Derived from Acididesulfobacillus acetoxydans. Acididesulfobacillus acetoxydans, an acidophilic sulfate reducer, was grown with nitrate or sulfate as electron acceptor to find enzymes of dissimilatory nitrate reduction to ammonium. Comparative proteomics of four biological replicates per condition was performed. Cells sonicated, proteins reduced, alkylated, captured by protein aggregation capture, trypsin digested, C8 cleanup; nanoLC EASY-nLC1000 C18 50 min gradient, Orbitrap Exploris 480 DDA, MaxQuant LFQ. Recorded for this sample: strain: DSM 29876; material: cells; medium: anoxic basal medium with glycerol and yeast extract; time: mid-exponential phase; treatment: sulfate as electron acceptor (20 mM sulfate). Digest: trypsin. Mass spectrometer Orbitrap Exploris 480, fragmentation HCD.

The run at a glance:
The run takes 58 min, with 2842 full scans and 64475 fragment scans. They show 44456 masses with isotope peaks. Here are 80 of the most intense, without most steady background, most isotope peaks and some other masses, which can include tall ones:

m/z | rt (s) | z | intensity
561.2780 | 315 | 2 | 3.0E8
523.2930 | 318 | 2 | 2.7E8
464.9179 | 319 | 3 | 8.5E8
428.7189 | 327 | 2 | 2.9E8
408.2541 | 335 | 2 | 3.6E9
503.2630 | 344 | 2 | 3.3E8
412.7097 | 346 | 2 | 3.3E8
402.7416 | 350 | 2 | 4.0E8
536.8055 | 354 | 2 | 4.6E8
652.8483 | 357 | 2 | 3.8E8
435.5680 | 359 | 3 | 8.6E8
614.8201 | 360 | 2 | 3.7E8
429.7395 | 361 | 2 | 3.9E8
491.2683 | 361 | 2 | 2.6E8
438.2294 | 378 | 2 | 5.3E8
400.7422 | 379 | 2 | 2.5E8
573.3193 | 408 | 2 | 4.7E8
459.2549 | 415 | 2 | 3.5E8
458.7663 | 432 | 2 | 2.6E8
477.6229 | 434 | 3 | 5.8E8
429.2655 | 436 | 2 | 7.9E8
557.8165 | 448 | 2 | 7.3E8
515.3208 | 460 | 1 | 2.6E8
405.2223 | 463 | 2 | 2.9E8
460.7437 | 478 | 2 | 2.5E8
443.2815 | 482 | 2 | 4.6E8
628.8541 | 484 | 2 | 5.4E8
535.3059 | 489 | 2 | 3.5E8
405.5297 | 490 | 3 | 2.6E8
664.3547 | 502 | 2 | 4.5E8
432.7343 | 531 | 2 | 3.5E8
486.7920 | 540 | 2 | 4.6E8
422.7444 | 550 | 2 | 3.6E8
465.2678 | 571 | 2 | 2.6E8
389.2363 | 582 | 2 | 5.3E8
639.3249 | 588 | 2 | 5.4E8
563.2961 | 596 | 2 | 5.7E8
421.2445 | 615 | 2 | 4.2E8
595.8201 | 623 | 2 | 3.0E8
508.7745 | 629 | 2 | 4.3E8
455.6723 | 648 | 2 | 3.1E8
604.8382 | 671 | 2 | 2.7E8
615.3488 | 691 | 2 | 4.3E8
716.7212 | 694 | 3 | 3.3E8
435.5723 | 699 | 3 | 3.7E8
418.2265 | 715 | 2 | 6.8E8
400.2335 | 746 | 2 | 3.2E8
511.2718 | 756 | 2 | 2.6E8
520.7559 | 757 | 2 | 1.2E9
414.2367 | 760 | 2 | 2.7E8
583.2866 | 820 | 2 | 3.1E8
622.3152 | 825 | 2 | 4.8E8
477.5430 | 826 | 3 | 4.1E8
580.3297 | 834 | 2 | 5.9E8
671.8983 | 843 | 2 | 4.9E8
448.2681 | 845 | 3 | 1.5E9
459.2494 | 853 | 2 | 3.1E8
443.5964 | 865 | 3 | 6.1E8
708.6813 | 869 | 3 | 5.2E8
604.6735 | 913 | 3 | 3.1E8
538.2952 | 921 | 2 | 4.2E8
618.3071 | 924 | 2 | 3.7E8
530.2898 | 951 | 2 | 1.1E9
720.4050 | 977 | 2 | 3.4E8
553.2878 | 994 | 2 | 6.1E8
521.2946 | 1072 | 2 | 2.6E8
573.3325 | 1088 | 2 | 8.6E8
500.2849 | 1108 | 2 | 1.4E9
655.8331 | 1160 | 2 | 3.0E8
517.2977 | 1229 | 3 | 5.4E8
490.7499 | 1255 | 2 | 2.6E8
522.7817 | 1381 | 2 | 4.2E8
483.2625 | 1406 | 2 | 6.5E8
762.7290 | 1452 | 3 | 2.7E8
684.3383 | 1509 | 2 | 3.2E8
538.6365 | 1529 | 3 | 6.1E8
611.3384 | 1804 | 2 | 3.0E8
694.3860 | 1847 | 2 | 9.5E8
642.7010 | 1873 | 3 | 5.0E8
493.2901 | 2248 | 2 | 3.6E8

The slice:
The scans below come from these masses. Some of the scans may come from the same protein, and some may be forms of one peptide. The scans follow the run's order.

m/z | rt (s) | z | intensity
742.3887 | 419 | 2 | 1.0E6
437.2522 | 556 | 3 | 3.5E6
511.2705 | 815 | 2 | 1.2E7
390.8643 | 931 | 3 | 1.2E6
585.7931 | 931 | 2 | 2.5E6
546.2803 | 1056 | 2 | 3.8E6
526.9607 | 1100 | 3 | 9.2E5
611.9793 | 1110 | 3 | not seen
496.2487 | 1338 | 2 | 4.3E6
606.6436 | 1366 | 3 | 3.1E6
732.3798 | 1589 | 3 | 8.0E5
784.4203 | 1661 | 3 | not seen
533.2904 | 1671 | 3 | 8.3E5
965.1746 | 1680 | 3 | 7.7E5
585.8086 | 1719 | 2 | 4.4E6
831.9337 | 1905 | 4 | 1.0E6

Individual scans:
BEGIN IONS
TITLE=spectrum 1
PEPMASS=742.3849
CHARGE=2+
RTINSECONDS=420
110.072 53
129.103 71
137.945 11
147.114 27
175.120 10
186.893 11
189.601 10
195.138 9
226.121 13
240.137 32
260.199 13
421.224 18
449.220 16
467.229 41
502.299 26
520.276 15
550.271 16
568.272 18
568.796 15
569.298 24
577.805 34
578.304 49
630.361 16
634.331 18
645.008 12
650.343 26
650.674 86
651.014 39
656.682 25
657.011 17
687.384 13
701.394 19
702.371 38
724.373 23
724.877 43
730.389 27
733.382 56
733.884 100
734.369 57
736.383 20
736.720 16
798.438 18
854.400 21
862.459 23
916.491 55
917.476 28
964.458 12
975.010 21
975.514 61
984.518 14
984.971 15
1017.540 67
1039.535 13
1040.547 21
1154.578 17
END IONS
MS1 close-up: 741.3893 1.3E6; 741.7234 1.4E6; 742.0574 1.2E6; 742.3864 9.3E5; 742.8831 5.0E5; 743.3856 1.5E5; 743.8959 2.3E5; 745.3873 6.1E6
Leading candidate: ESLHTSQAQGANLK (near certain)
Source protein: BlaR1 peptidase M56 (DEACI_2890, A0A8S0X040)
Ion assignments:
immonium H: 110.072
y1-H2O+: 129.103
y1+: 147.114
y2+: 260.199
b4-H2O+: 449.220
b4+: 467.229
y5+: 502.299
b5-H2O+: 550.271
b5+: 568.272
y11-H2O++: 568.796
y11-NH3++: 569.298
y11++: 577.805
y6+: 630.361
y12++: 634.331
y7+: 701.394
parent-H2O++: 733.382
parent-NH3++: 733.884
b8+: 854.400
y9+: 916.491
b9-H2O+: 964.458
y10+: 1017.540
y11+: 1154.578

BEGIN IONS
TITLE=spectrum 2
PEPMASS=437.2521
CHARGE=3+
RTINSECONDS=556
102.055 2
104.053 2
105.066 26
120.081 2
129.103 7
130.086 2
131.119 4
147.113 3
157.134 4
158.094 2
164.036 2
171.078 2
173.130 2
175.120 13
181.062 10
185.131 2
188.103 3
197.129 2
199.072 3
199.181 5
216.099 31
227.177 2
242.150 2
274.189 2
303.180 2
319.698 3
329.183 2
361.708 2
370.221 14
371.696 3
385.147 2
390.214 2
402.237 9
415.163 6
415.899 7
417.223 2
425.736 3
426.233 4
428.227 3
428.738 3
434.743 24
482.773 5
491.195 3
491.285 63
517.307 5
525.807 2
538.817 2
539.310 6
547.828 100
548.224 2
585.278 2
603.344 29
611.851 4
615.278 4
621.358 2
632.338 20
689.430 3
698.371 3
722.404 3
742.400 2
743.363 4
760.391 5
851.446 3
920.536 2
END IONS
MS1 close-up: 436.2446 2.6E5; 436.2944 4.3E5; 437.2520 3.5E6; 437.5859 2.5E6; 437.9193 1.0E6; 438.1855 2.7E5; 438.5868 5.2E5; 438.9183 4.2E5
Leading candidate: SQLLETAHRVR (near certain)
Source protein: 3-deoxy-8-phosphooctulonate synthase/3-deoxy-7-phosphoheptulonate synthase (DEACI_2591, A0A8S0WZM3)
Ion assignments:
immonium E: 102.055
y1-NH3+: 158.094
y1+: 175.120
a2+: 188.103
b2-NH3+: 199.072
int. LL-CO: 199.181
b2+: 216.099
int. LL: 227.177
int. QL: 242.150
y2+: 274.189
y5++: 319.698
b3+: 329.183
y6-NH3++: 361.708
y6++: 370.221
y7-H2O++: 425.736
y7-NH3++: 426.233
y7++: 434.743
y8-NH3++: 482.773
y8++: 491.285
y9-H2O++: 538.817
y9-NH3++: 539.310
y9++: 547.828
y10-NH3++: 603.344
y10++: 611.851
y5-NH3+: 621.358
y6-NH3+: 722.404
y7-NH3+: 851.446

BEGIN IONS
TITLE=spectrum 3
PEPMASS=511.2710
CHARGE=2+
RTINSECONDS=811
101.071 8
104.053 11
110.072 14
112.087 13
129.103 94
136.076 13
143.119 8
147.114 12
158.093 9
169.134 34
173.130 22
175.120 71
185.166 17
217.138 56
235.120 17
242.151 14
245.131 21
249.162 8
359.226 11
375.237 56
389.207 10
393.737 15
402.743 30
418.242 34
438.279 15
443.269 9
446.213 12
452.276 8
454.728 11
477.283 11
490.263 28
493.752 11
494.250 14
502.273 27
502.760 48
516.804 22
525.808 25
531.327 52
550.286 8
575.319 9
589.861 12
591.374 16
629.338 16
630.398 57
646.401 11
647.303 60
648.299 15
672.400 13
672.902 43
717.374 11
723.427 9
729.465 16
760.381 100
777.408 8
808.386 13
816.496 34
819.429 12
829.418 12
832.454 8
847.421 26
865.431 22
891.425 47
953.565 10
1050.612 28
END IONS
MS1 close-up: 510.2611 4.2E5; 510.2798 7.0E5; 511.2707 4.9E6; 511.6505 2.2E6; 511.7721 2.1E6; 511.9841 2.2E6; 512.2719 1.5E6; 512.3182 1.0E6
Leading candidate: LMMRDLSR (near certain)
Source protein: 3-deoxy-8-phosphooctulonate synthase/3-deoxy-7-phosphoheptulonate synthase (DEACI_2591, A0A8S0WZM3)
Ion assignments:
immonium M: 104.053
immonium R-NH3: 112.087
y1-NH3+: 158.093
y1+: 175.120
a2+: 217.138
b2+: 245.131
y3+: 375.237
y6++: 389.207
y7-NH3++: 446.213
y7++: 454.728
y4+: 490.263
parent-NH3++: 502.760
y5-NH3+: 629.338
b5+: 647.303
b6+: 760.381
y6+: 777.408
a7+: 819.429
b7+: 847.421
y7-NH3+: 891.425
Apparently also in the isolation window: AGIIKPHSVVITAAR (3+), giving b3+ 242.151, y4+ 418.242, y5+ 531.327, y6+ 630.398, y7+ 729.465, y8+ 816.496, y10+ 1050.612

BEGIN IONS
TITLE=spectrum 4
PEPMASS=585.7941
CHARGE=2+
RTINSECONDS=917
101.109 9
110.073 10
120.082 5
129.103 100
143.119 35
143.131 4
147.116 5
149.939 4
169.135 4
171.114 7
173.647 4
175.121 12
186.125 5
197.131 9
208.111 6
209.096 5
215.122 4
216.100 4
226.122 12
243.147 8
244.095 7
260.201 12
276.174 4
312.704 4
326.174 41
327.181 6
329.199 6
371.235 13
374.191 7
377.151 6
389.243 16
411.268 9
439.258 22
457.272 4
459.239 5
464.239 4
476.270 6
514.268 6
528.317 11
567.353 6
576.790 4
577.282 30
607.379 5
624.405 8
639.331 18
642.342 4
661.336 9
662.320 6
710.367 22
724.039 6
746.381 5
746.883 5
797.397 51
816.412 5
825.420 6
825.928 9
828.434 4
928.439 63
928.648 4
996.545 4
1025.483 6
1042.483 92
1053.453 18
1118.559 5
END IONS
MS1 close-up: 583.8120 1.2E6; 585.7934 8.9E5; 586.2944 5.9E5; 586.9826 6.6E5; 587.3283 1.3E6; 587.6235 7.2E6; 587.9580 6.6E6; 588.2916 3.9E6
Leading candidate: KNMSAYFGPR (near certain)
Source protein: Beta-lactamase domain protein (DEACI_2376, A0A8S0W8B6)
Ion assignments:
a1+: 101.109
immonium F: 120.082
y1+: 175.121
b2-NH3+: 226.122
b2+: 243.147
y3+: 329.199
b3+: 374.191
y4-NH3+: 459.239
y4+: 476.270
parent-H2O++: 576.790
parent-NH3++: 577.282
y5+: 639.331
y6+: 710.367
y7+: 797.397
y8+: 928.439
y9+: 1042.483

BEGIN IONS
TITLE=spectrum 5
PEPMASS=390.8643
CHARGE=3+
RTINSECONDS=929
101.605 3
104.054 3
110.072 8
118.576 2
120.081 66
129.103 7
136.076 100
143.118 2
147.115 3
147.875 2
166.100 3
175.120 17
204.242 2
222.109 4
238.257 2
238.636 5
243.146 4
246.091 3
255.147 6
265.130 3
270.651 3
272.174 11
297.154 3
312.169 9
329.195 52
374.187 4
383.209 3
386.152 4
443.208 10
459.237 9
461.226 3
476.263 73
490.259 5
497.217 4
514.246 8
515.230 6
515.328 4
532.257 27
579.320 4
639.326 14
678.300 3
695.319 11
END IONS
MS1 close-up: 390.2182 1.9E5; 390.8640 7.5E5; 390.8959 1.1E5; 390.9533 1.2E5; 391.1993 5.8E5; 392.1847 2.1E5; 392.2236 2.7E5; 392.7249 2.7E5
The same neutral mass as scan 4, at another charge and at about the same time. Recurring here: that scan's b2+, b3+, y1+, y3+, y4+ and y5+.
Leading candidate: KNMSAYFGPR (near certain)
Source protein: Beta-lactamase domain protein (DEACI_2376, A0A8S0W8B6)
Ion assignments:
immonium M: 104.054
immonium F: 120.081
immonium Y: 136.076
y1+: 175.120
b4-H2O++: 222.109
y4++: 238.636
b2+: 243.146
int. NM: 246.091
y2-NH3+: 255.147
y2+: 272.174
y3-NH3+: 312.169
y3+: 329.195
b3+: 374.187
b4-H2O+: 443.208
y4-NH3+: 459.237
b4+: 461.226
y4+: 476.263
b5-H2O+: 514.246
b5-NH3+: 515.230
b5+: 532.257
y5+: 639.326
b6-NH3+: 678.300
b6+: 695.319

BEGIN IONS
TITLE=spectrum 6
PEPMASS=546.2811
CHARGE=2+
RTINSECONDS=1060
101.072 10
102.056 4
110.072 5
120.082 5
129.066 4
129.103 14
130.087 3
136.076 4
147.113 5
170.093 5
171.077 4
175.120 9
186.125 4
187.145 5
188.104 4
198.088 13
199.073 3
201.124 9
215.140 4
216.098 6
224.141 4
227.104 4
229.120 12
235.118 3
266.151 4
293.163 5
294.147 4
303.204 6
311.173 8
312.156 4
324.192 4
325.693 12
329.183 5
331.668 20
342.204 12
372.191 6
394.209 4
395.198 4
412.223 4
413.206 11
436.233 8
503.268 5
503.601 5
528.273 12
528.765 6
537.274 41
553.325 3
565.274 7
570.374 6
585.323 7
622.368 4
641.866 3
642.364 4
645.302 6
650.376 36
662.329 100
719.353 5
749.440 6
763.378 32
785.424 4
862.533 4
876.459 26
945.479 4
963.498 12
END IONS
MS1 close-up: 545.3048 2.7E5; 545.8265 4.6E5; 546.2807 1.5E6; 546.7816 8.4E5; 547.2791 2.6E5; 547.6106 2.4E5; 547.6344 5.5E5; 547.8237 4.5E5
Leading candidate: QSLTPENFR (near certain)
Source protein: 3-deoxy-8-phosphooctulonate synthase/3-deoxy-7-phosphoheptulonate synthase (DEACI_2591, A0A8S0WZM3)
Ion assignments:
a1+: 101.072
immonium E: 102.056
immonium F: 120.082
y1+: 175.120
int. LT-CO: 187.145
a2+: 188.104
b2-H2O+: 198.088
b2-NH3+: 199.073
int. SL: 201.124
int. LT: 215.140
b2+: 216.098
int. PE: 227.104
b3-H2O+: 311.173
b3-NH3+: 312.156
b3+: 329.183
y5++: 331.668
b4-H2O+: 412.223
b4-NH3+: 413.206
y3+: 436.233
parent-H2O++: 537.274
y4+: 565.274
y5-NH3+: 645.302
y5+: 662.329
y6+: 763.378
y7+: 876.459
y8-H2O+: 945.479
y8+: 963.498
Apparently also in the isolation window: EVLVPHLAGR (2+), giving b2+ 229.120, b3+ 342.204, y5+ 553.325, y6+ 650.376, y7+ 749.440, y8+ 862.533

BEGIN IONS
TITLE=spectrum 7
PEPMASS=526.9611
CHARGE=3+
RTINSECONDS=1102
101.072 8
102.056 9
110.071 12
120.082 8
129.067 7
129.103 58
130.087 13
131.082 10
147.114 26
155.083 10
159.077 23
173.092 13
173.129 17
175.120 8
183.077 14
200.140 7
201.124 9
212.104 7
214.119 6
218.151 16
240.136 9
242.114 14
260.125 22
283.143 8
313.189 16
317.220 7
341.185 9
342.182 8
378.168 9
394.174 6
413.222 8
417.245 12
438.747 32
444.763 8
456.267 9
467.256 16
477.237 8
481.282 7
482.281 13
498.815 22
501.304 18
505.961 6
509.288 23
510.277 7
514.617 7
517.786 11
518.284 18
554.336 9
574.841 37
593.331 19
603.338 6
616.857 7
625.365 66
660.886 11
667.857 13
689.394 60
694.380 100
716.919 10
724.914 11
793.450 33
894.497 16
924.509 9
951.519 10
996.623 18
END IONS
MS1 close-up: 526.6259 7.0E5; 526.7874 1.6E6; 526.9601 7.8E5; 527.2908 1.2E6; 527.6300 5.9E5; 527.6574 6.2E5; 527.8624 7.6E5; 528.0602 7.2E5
Leading candidate: EAGATFLRGGAFKPR picked at isotope +1 (near certain)
Source protein: 3-deoxy-8-phosphooctulonate synthase/3-deoxy-7-phosphoheptulonate synthase (DEACI_2591, A0A8S0WZM3)
Ion assignments:
a1+: 102.056
immonium F: 120.082
a2+: 173.092
y1+: 175.120
b2-H2O+: 183.077
y8++: 444.763
y9++: 501.304
y10++: 574.841
y11-NH3++: 616.857
y11++: 625.365
y12++: 660.886
y13++: 689.394
y14++: 724.914

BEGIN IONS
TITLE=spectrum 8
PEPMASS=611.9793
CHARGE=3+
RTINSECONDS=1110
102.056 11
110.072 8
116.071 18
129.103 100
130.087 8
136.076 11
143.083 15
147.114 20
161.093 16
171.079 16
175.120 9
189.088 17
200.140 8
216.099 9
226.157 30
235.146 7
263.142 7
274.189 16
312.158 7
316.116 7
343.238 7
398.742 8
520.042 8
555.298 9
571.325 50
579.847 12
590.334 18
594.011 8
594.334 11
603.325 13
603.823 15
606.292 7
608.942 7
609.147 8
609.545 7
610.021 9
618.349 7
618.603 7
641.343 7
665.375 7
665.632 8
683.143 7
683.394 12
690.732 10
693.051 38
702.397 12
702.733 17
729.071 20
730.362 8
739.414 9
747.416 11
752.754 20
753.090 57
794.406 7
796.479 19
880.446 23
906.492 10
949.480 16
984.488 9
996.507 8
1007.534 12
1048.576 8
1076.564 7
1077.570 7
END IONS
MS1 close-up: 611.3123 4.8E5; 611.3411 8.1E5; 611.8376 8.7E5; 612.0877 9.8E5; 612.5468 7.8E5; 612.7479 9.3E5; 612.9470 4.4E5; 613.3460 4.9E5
Leading candidate: VYIHVADADM(+15.99)LTDARK (very likely)
Source protein: Beta-lactamase domain protein (DEACI_2376, A0A8S0W8B6)
Ion assignments:
immonium H: 110.072
y1-H2O+: 129.103
y1-NH3+: 130.087
immonium Y: 136.076
y1+: 147.114
a2+: 235.146
b2+: 263.142
y5+: 590.334
b6-H2O+: 665.375
b6+: 683.394
b9+: 984.488

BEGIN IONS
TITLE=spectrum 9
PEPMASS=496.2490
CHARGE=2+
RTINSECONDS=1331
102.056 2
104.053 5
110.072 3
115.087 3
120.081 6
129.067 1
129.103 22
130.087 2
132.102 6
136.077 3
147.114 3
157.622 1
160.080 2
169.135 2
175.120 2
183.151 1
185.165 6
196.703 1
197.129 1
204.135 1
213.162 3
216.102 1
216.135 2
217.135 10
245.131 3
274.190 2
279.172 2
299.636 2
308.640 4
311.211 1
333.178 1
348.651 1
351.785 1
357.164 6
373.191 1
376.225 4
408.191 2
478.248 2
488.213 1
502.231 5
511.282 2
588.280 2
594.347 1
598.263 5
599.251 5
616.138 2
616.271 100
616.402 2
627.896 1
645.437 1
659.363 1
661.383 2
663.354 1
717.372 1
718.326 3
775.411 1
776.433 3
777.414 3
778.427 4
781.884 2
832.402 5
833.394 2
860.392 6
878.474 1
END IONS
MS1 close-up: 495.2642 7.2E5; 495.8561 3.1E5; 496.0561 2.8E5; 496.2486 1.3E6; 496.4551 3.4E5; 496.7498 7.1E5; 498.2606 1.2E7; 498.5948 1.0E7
Leading candidate: ERSENPFL (very likely)
Source protein: Beta-lactamase domain protein (DEACI_2376, A0A8S0W8B6)
Ion assignments:
a1+: 102.056
immonium F: 120.081
y1+: 132.102
int. PF-CO: 217.135
int. PF: 245.131
y2+: 279.172
b5-H2O++: 299.636
b5++: 308.640
b6-NH3++: 348.651
b6++: 357.164
y3+: 376.225
int. ENPF: 488.213
b4+: 502.231
a5+: 588.280
b5-H2O+: 598.263
b5-NH3+: 599.251
b5+: 616.271
a7+: 832.402
b7+: 860.392

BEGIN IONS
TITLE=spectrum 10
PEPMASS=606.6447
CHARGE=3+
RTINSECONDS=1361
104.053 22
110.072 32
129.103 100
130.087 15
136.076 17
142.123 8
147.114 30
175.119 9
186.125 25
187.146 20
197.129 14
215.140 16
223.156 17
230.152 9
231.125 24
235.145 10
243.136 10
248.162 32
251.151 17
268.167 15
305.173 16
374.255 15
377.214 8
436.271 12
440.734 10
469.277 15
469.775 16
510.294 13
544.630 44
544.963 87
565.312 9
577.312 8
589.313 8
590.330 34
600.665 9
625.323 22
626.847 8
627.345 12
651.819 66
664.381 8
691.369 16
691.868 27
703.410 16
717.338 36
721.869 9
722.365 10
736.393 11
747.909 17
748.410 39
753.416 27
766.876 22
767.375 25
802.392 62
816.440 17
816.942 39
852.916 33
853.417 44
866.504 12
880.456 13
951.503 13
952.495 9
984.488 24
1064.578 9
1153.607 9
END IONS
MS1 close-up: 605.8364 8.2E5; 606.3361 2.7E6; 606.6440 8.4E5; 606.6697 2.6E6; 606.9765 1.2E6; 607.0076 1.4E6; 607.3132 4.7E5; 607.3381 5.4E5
Leading candidate: ITAVMPYYGYARQER (very likely)
Ion assignments:
immonium M: 104.053
immonium Y: 136.076
y1+: 175.119
a2+: 187.146
b2-H2O+: 197.129
b2+: 215.140
b3-H2O+: 268.167
y10++: 651.819
y11++: 717.338
y12++: 766.876
y12++ isotope: 767.375
y13++: 802.392
y14++: 852.916
y14++ isotope: 853.417
Apparently also in the isolation window: GKHIEVTDALKDYVTK (3+), giving y1+ 147.114, b2+ 186.125, y2+ 248.162, b4+ 436.271, y4+ 510.294, b5+ 565.312, y5+ 625.323, b6+ 664.381, y6+ 753.416, y7+ 866.504, b8+ 880.456, b10+ 1064.578

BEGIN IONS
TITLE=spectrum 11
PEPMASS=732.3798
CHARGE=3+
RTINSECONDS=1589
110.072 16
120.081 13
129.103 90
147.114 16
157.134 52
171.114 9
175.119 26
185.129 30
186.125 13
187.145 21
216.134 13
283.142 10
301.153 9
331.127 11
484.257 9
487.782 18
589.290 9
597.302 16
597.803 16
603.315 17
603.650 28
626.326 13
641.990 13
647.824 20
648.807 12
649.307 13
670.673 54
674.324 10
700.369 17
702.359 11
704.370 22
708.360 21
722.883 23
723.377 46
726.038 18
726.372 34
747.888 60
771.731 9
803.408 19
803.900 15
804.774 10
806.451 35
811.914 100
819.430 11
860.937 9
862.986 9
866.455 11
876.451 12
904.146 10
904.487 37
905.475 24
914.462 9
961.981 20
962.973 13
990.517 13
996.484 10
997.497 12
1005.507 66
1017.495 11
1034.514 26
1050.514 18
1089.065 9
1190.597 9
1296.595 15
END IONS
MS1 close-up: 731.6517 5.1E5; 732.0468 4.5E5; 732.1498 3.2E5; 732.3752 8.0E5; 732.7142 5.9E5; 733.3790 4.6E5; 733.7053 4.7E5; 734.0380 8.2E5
Leading candidate: ALSDGKQSLTPENFRLMMR picked at isotope +1 (near certain)
Source protein: 3-deoxy-8-phosphooctulonate synthase/3-deoxy-7-phosphoheptulonate synthase (DEACI_2591, A0A8S0WZM3)
Ion assignments:
immonium F: 120.081
a2+: 157.134
y1+: 175.119
b2+: 185.129
int. DGK: 301.153
y7++: 484.257
y9++: 597.302
y9++ isotope: 597.803
y10++: 647.824
y17+++: 670.673
b7+: 700.369
y11++: 704.370
parent-H2O+++: 726.038
parent-NH3+++: 726.372
y12++: 747.888
y13-NH3++: 803.408
y13++: 811.914
y16++: 961.981
y17-H2O++: 996.484
y17++: 1005.507

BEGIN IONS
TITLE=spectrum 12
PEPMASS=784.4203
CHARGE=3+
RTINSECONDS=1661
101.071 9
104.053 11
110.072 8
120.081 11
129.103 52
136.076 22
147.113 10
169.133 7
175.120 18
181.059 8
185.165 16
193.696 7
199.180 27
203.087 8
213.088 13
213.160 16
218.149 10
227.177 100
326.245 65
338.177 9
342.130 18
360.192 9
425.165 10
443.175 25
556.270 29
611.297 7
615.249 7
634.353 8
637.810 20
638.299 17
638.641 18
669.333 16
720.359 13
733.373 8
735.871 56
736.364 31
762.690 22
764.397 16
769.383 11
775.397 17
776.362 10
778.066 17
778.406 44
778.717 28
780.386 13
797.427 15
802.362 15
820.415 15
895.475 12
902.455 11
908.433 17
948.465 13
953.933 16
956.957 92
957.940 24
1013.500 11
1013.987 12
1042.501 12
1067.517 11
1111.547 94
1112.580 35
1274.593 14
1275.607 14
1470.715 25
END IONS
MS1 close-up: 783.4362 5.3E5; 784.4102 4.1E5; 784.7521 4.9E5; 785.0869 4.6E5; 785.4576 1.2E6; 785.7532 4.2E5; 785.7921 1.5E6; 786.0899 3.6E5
Leading candidate: LLVLPDETPVYPGHGESTTIGR (very likely)
Source protein: Beta-lactamase domain protein (DEACI_2376, A0A8S0W8B6)
Ion assignments:
immonium H: 110.072
immonium Y: 136.076
y1+: 175.120
int. LV-CO: 185.165
a2+: 199.180
int. PD: 213.088
int. LV: 213.160
b2+: 227.177
b3+: 326.245
int. PDE: 342.130
int. PVY: 360.192
int. PDET: 443.175
y11++: 556.270
y6+: 634.353
y12++: 637.810
y14++: 735.871
parent-H2O+++: 778.406
y8+: 820.415
y17++: 908.433
y18++: 956.957
y19++: 1013.500
y11+: 1111.547
y14+: 1470.715

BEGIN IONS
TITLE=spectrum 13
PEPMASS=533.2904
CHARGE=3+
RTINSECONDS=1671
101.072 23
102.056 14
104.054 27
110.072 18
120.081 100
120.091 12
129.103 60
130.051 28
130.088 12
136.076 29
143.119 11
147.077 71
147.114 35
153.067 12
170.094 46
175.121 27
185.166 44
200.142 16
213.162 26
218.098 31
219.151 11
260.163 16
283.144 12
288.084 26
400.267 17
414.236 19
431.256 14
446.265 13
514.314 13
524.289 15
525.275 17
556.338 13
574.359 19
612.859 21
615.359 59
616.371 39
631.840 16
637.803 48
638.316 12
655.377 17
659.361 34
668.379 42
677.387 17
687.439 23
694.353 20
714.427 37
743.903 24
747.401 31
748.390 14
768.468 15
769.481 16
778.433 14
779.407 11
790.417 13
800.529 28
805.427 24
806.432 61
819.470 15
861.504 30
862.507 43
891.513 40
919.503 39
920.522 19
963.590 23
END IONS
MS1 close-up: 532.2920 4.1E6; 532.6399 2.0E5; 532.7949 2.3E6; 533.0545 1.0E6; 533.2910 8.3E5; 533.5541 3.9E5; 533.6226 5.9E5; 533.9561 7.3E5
Leading candidate: NMQNFYLLKEVAK (near certain)
Source protein: 3-deoxy-8-phosphooctulonate synthase/3-deoxy-7-phosphoheptulonate synthase (DEACI_2591, A0A8S0WZM3)
Ion assignments:
immonium Q: 101.072
immonium E: 102.056
immonium M: 104.054
immonium F: 120.081
y1-H2O+: 129.103
y1-NH3+: 130.088
immonium Y: 136.076
y1+: 147.114
y2-H2O+: 200.142
a2+: 218.098
y4+: 446.265
y5+: 574.359
y10++: 612.859
y11-NH3++: 668.379
y6+: 687.439
y7+: 800.529
y8+: 963.590
Apparently also in the isolation window: LGDKIQLVGDDLFVTNPKR (4+), giving y1+ 175.121, y3+ 400.267, b4+ 414.236, y4+ 514.314, y5+ 615.359, b6+ 655.377, y6+ 714.427, b7+ 768.468, y7+ 861.504

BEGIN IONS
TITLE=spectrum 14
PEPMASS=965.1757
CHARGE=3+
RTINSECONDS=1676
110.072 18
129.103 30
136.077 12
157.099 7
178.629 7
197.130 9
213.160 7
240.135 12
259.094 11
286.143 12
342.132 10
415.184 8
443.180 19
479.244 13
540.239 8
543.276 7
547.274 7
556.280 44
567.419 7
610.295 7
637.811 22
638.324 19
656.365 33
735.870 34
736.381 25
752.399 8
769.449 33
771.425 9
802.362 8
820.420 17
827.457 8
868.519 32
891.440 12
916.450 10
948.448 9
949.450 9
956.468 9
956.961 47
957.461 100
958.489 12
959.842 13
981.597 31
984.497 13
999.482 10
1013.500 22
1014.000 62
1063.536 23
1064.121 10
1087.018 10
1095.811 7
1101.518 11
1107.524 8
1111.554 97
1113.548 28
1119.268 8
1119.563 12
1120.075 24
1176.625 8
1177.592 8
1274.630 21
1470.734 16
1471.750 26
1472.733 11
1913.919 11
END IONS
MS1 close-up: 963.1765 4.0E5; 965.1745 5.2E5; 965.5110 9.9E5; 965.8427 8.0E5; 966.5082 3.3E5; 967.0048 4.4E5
Compared with scan 12, the neutral mass is about 542.27 Da heavier. Recurring here: that scan's y8+, y11+, y11++, y12++, y14+, y14++, y18++ and y19++. Shifted by that mass: that scan's b2+ to 769.449 (b7+ here), b3+ to 868.519 (b8+ here).
Leading candidate: GVEEKLLVLPDETPVYPGHGESTTIGR (near certain)
Source protein: Beta-lactamase domain protein (DEACI_2376, A0A8S0W8B6)
Ion assignments:
immonium H: 110.072
a2+: 129.103
immonium Y: 136.077
b2+: 157.099
int. PV: 197.130
int. LV: 213.160
int. EE: 259.094
b3+: 286.143
int. PDE: 342.132
b4+: 415.184
int. PDET: 443.180
y9++: 479.244
b5+: 543.276
y11-H2O++: 547.274
y11++: 556.280
y12++: 637.811
b6+: 656.365
y14++: 735.870
b14-NH3++: 752.399
b7+: 769.449
y8+: 820.420
b8+: 868.519
y18-NH3++: 948.448
y18++: 956.961
y18++ isotope: 957.461
b9+: 981.597
y19++: 1013.500
y11+: 1111.554
y21++: 1119.563
y12+: 1274.630
y14+: 1470.734
y14+ isotope: 1471.750

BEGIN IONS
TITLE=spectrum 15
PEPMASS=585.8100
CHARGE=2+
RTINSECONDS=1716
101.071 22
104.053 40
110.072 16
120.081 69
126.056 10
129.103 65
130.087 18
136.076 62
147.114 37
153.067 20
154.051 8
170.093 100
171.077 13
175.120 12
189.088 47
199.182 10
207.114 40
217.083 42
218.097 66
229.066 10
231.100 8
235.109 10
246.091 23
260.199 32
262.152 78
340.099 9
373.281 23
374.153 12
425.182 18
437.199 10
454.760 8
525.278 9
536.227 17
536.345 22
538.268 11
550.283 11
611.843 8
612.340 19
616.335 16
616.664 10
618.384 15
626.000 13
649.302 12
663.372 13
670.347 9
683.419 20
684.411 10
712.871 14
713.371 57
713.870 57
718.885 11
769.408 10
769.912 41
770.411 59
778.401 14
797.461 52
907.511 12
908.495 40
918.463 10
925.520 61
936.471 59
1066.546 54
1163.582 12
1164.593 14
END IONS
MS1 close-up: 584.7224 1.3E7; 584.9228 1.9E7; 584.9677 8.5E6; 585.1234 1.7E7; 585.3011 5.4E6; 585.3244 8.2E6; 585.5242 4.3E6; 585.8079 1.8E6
Compared with scan 13, this peptide measures about 427.24 Da lighter. Recurring here: that scan's y1+. Moved by the same mass: scan 13's y6+ to 260.199 (y2+ here), y7+ to 373.281 (y3+ here), y8+ to 536.345 (y4+ here).
Leading candidate: NMQNFYLLK (very likely)
Source protein: 3-deoxy-8-phosphooctulonate synthase/3-deoxy-7-phosphoheptulonate synthase (DEACI_2591, A0A8S0WZM3)
Ion assignments:
immonium Q: 101.071
immonium M: 104.053
immonium F: 120.081
y1-H2O+: 129.103
y1-NH3+: 130.087
immonium Y: 136.076
y1+: 147.114
a2+: 218.097
b2-NH3+: 229.066
b2+: 246.091
y2+: 260.199
y3+: 373.281
b3+: 374.153
int. NFY: 425.182
y4+: 536.345
int. NFYL: 538.268
y5+: 683.419
y6+: 797.461
y7-NH3+: 908.495
y7+: 925.520
Apparently also in the isolation window: AYGTDILMMR (2+), giving y1+ 175.120, b2+ 235.109, y3+ 437.199, y5+ 663.372, y6+ 778.401, y8+ 936.471

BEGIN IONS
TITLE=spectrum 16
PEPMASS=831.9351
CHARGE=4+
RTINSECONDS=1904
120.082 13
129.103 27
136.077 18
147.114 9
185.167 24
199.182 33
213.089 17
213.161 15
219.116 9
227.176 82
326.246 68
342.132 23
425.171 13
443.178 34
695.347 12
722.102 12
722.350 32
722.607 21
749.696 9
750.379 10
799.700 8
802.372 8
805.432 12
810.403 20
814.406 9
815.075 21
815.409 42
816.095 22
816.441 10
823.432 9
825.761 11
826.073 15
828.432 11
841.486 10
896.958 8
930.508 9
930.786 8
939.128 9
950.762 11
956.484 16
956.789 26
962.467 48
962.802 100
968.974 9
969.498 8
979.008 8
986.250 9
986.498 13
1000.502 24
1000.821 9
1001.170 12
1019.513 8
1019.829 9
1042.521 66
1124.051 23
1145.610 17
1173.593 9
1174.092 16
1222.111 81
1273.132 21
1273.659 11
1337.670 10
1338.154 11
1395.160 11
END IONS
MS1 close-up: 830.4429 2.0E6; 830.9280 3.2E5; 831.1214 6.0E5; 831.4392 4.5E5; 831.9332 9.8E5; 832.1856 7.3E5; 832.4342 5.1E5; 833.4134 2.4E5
Leading candidate: LLVLPDETPVYPGHGESTTIGRERSENPFL picked at isotope +1 (very likely)
Source protein: Beta-lactamase domain protein (DEACI_2376, A0A8S0W8B6)
Ion assignments:
immonium F: 120.082
immonium Y: 136.077
a2+: 199.182
b2+: 227.176
b3+: 326.246
int. PDE: 342.132
int. PDET: 443.178
y19+++: 695.347
y20+++: 749.696
y27++++: 750.379
y22+++: 815.075
y22+++ isotope: 815.409
y16++: 896.958
y17-H2O++: 956.484
y26+++: 962.467
y26+++ isotope: 962.802
y19++: 1042.521
y20++: 1124.051
y21++: 1173.593
y21++ isotope: 1174.092
y22++: 1222.111

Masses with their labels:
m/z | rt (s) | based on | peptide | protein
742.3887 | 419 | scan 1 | ESLHTSQAQGANLK | BlaR1 peptidase M56 (A0A8S0X040)
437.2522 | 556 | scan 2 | SQLLETAHRVR | 3-deoxy-8-phosphooctulonate synthase/3-deoxy-7-phosphoheptulonate synthase (A0A8S0WZM3)
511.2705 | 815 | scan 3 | LMMRDLSR | 3-deoxy-8-phosphooctulonate synthase/3-deoxy-7-phosphoheptulonate synthase (A0A8S0WZM3)
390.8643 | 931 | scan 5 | KNMSAYFGPR | Beta-lactamase domain protein (A0A8S0W8B6)
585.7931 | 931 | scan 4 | KNMSAYFGPR | Beta-lactamase domain protein (A0A8S0W8B6)
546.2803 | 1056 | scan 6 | QSLTPENFR | 3-deoxy-8-phosphooctulonate synthase/3-deoxy-7-phosphoheptulonate synthase (A0A8S0WZM3)
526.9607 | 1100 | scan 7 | EAGATFLRGGAFKPR picked at isotope +1 | 3-deoxy-8-phosphooctulonate synthase/3-deoxy-7-phosphoheptulonate synthase (A0A8S0WZM3)
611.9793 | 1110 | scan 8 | VYIHVADADM(+15.99)LTDARK | Beta-lactamase domain protein (A0A8S0W8B6)
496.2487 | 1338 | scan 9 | ERSENPFL | Beta-lactamase domain protein (A0A8S0W8B6)
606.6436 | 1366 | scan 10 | ITAVMPYYGYARQER | -
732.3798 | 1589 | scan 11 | ALSDGKQSLTPENFRLMMR picked at isotope +1 | 3-deoxy-8-phosphooctulonate synthase/3-deoxy-7-phosphoheptulonate synthase (A0A8S0WZM3)
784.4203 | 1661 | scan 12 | LLVLPDETPVYPGHGESTTIGR | Beta-lactamase domain protein (A0A8S0W8B6)
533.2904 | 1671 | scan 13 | NMQNFYLLKEVAK | 3-deoxy-8-phosphooctulonate synthase/3-deoxy-7-phosphoheptulonate synthase (A0A8S0WZM3)
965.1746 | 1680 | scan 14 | GVEEKLLVLPDETPVYPGHGESTTIGR | Beta-lactamase domain protein (A0A8S0W8B6)
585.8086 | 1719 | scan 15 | NMQNFYLLK | 3-deoxy-8-phosphooctulonate synthase/3-deoxy-7-phosphoheptulonate synthase (A0A8S0WZM3)
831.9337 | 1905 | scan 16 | LLVLPDETPVYPGHGESTTIGRERSENPFL picked at isotope +1 | Beta-lactamase domain protein (A0A8S0W8B6)

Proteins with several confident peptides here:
- Scans 2, 3, 6, 7, 11, 13 and 15: 7 peptides of 3-deoxy-8-phosphooctulonate synthase/3-deoxy-7-phosphoheptulonate synthase (DEACI_2591, A0A8S0WZM3). These scans cover residues 108-133, 187-199 and 306-328 of its 342 residues.
- Scans 4, 5, 8, 9, 12, 14 and 16: 6 peptides of Beta-lactamase domain protein (DEACI_2376, A0A8S0W8B6). These scans cover residues 75-99 and 170-204 of its 204 residues.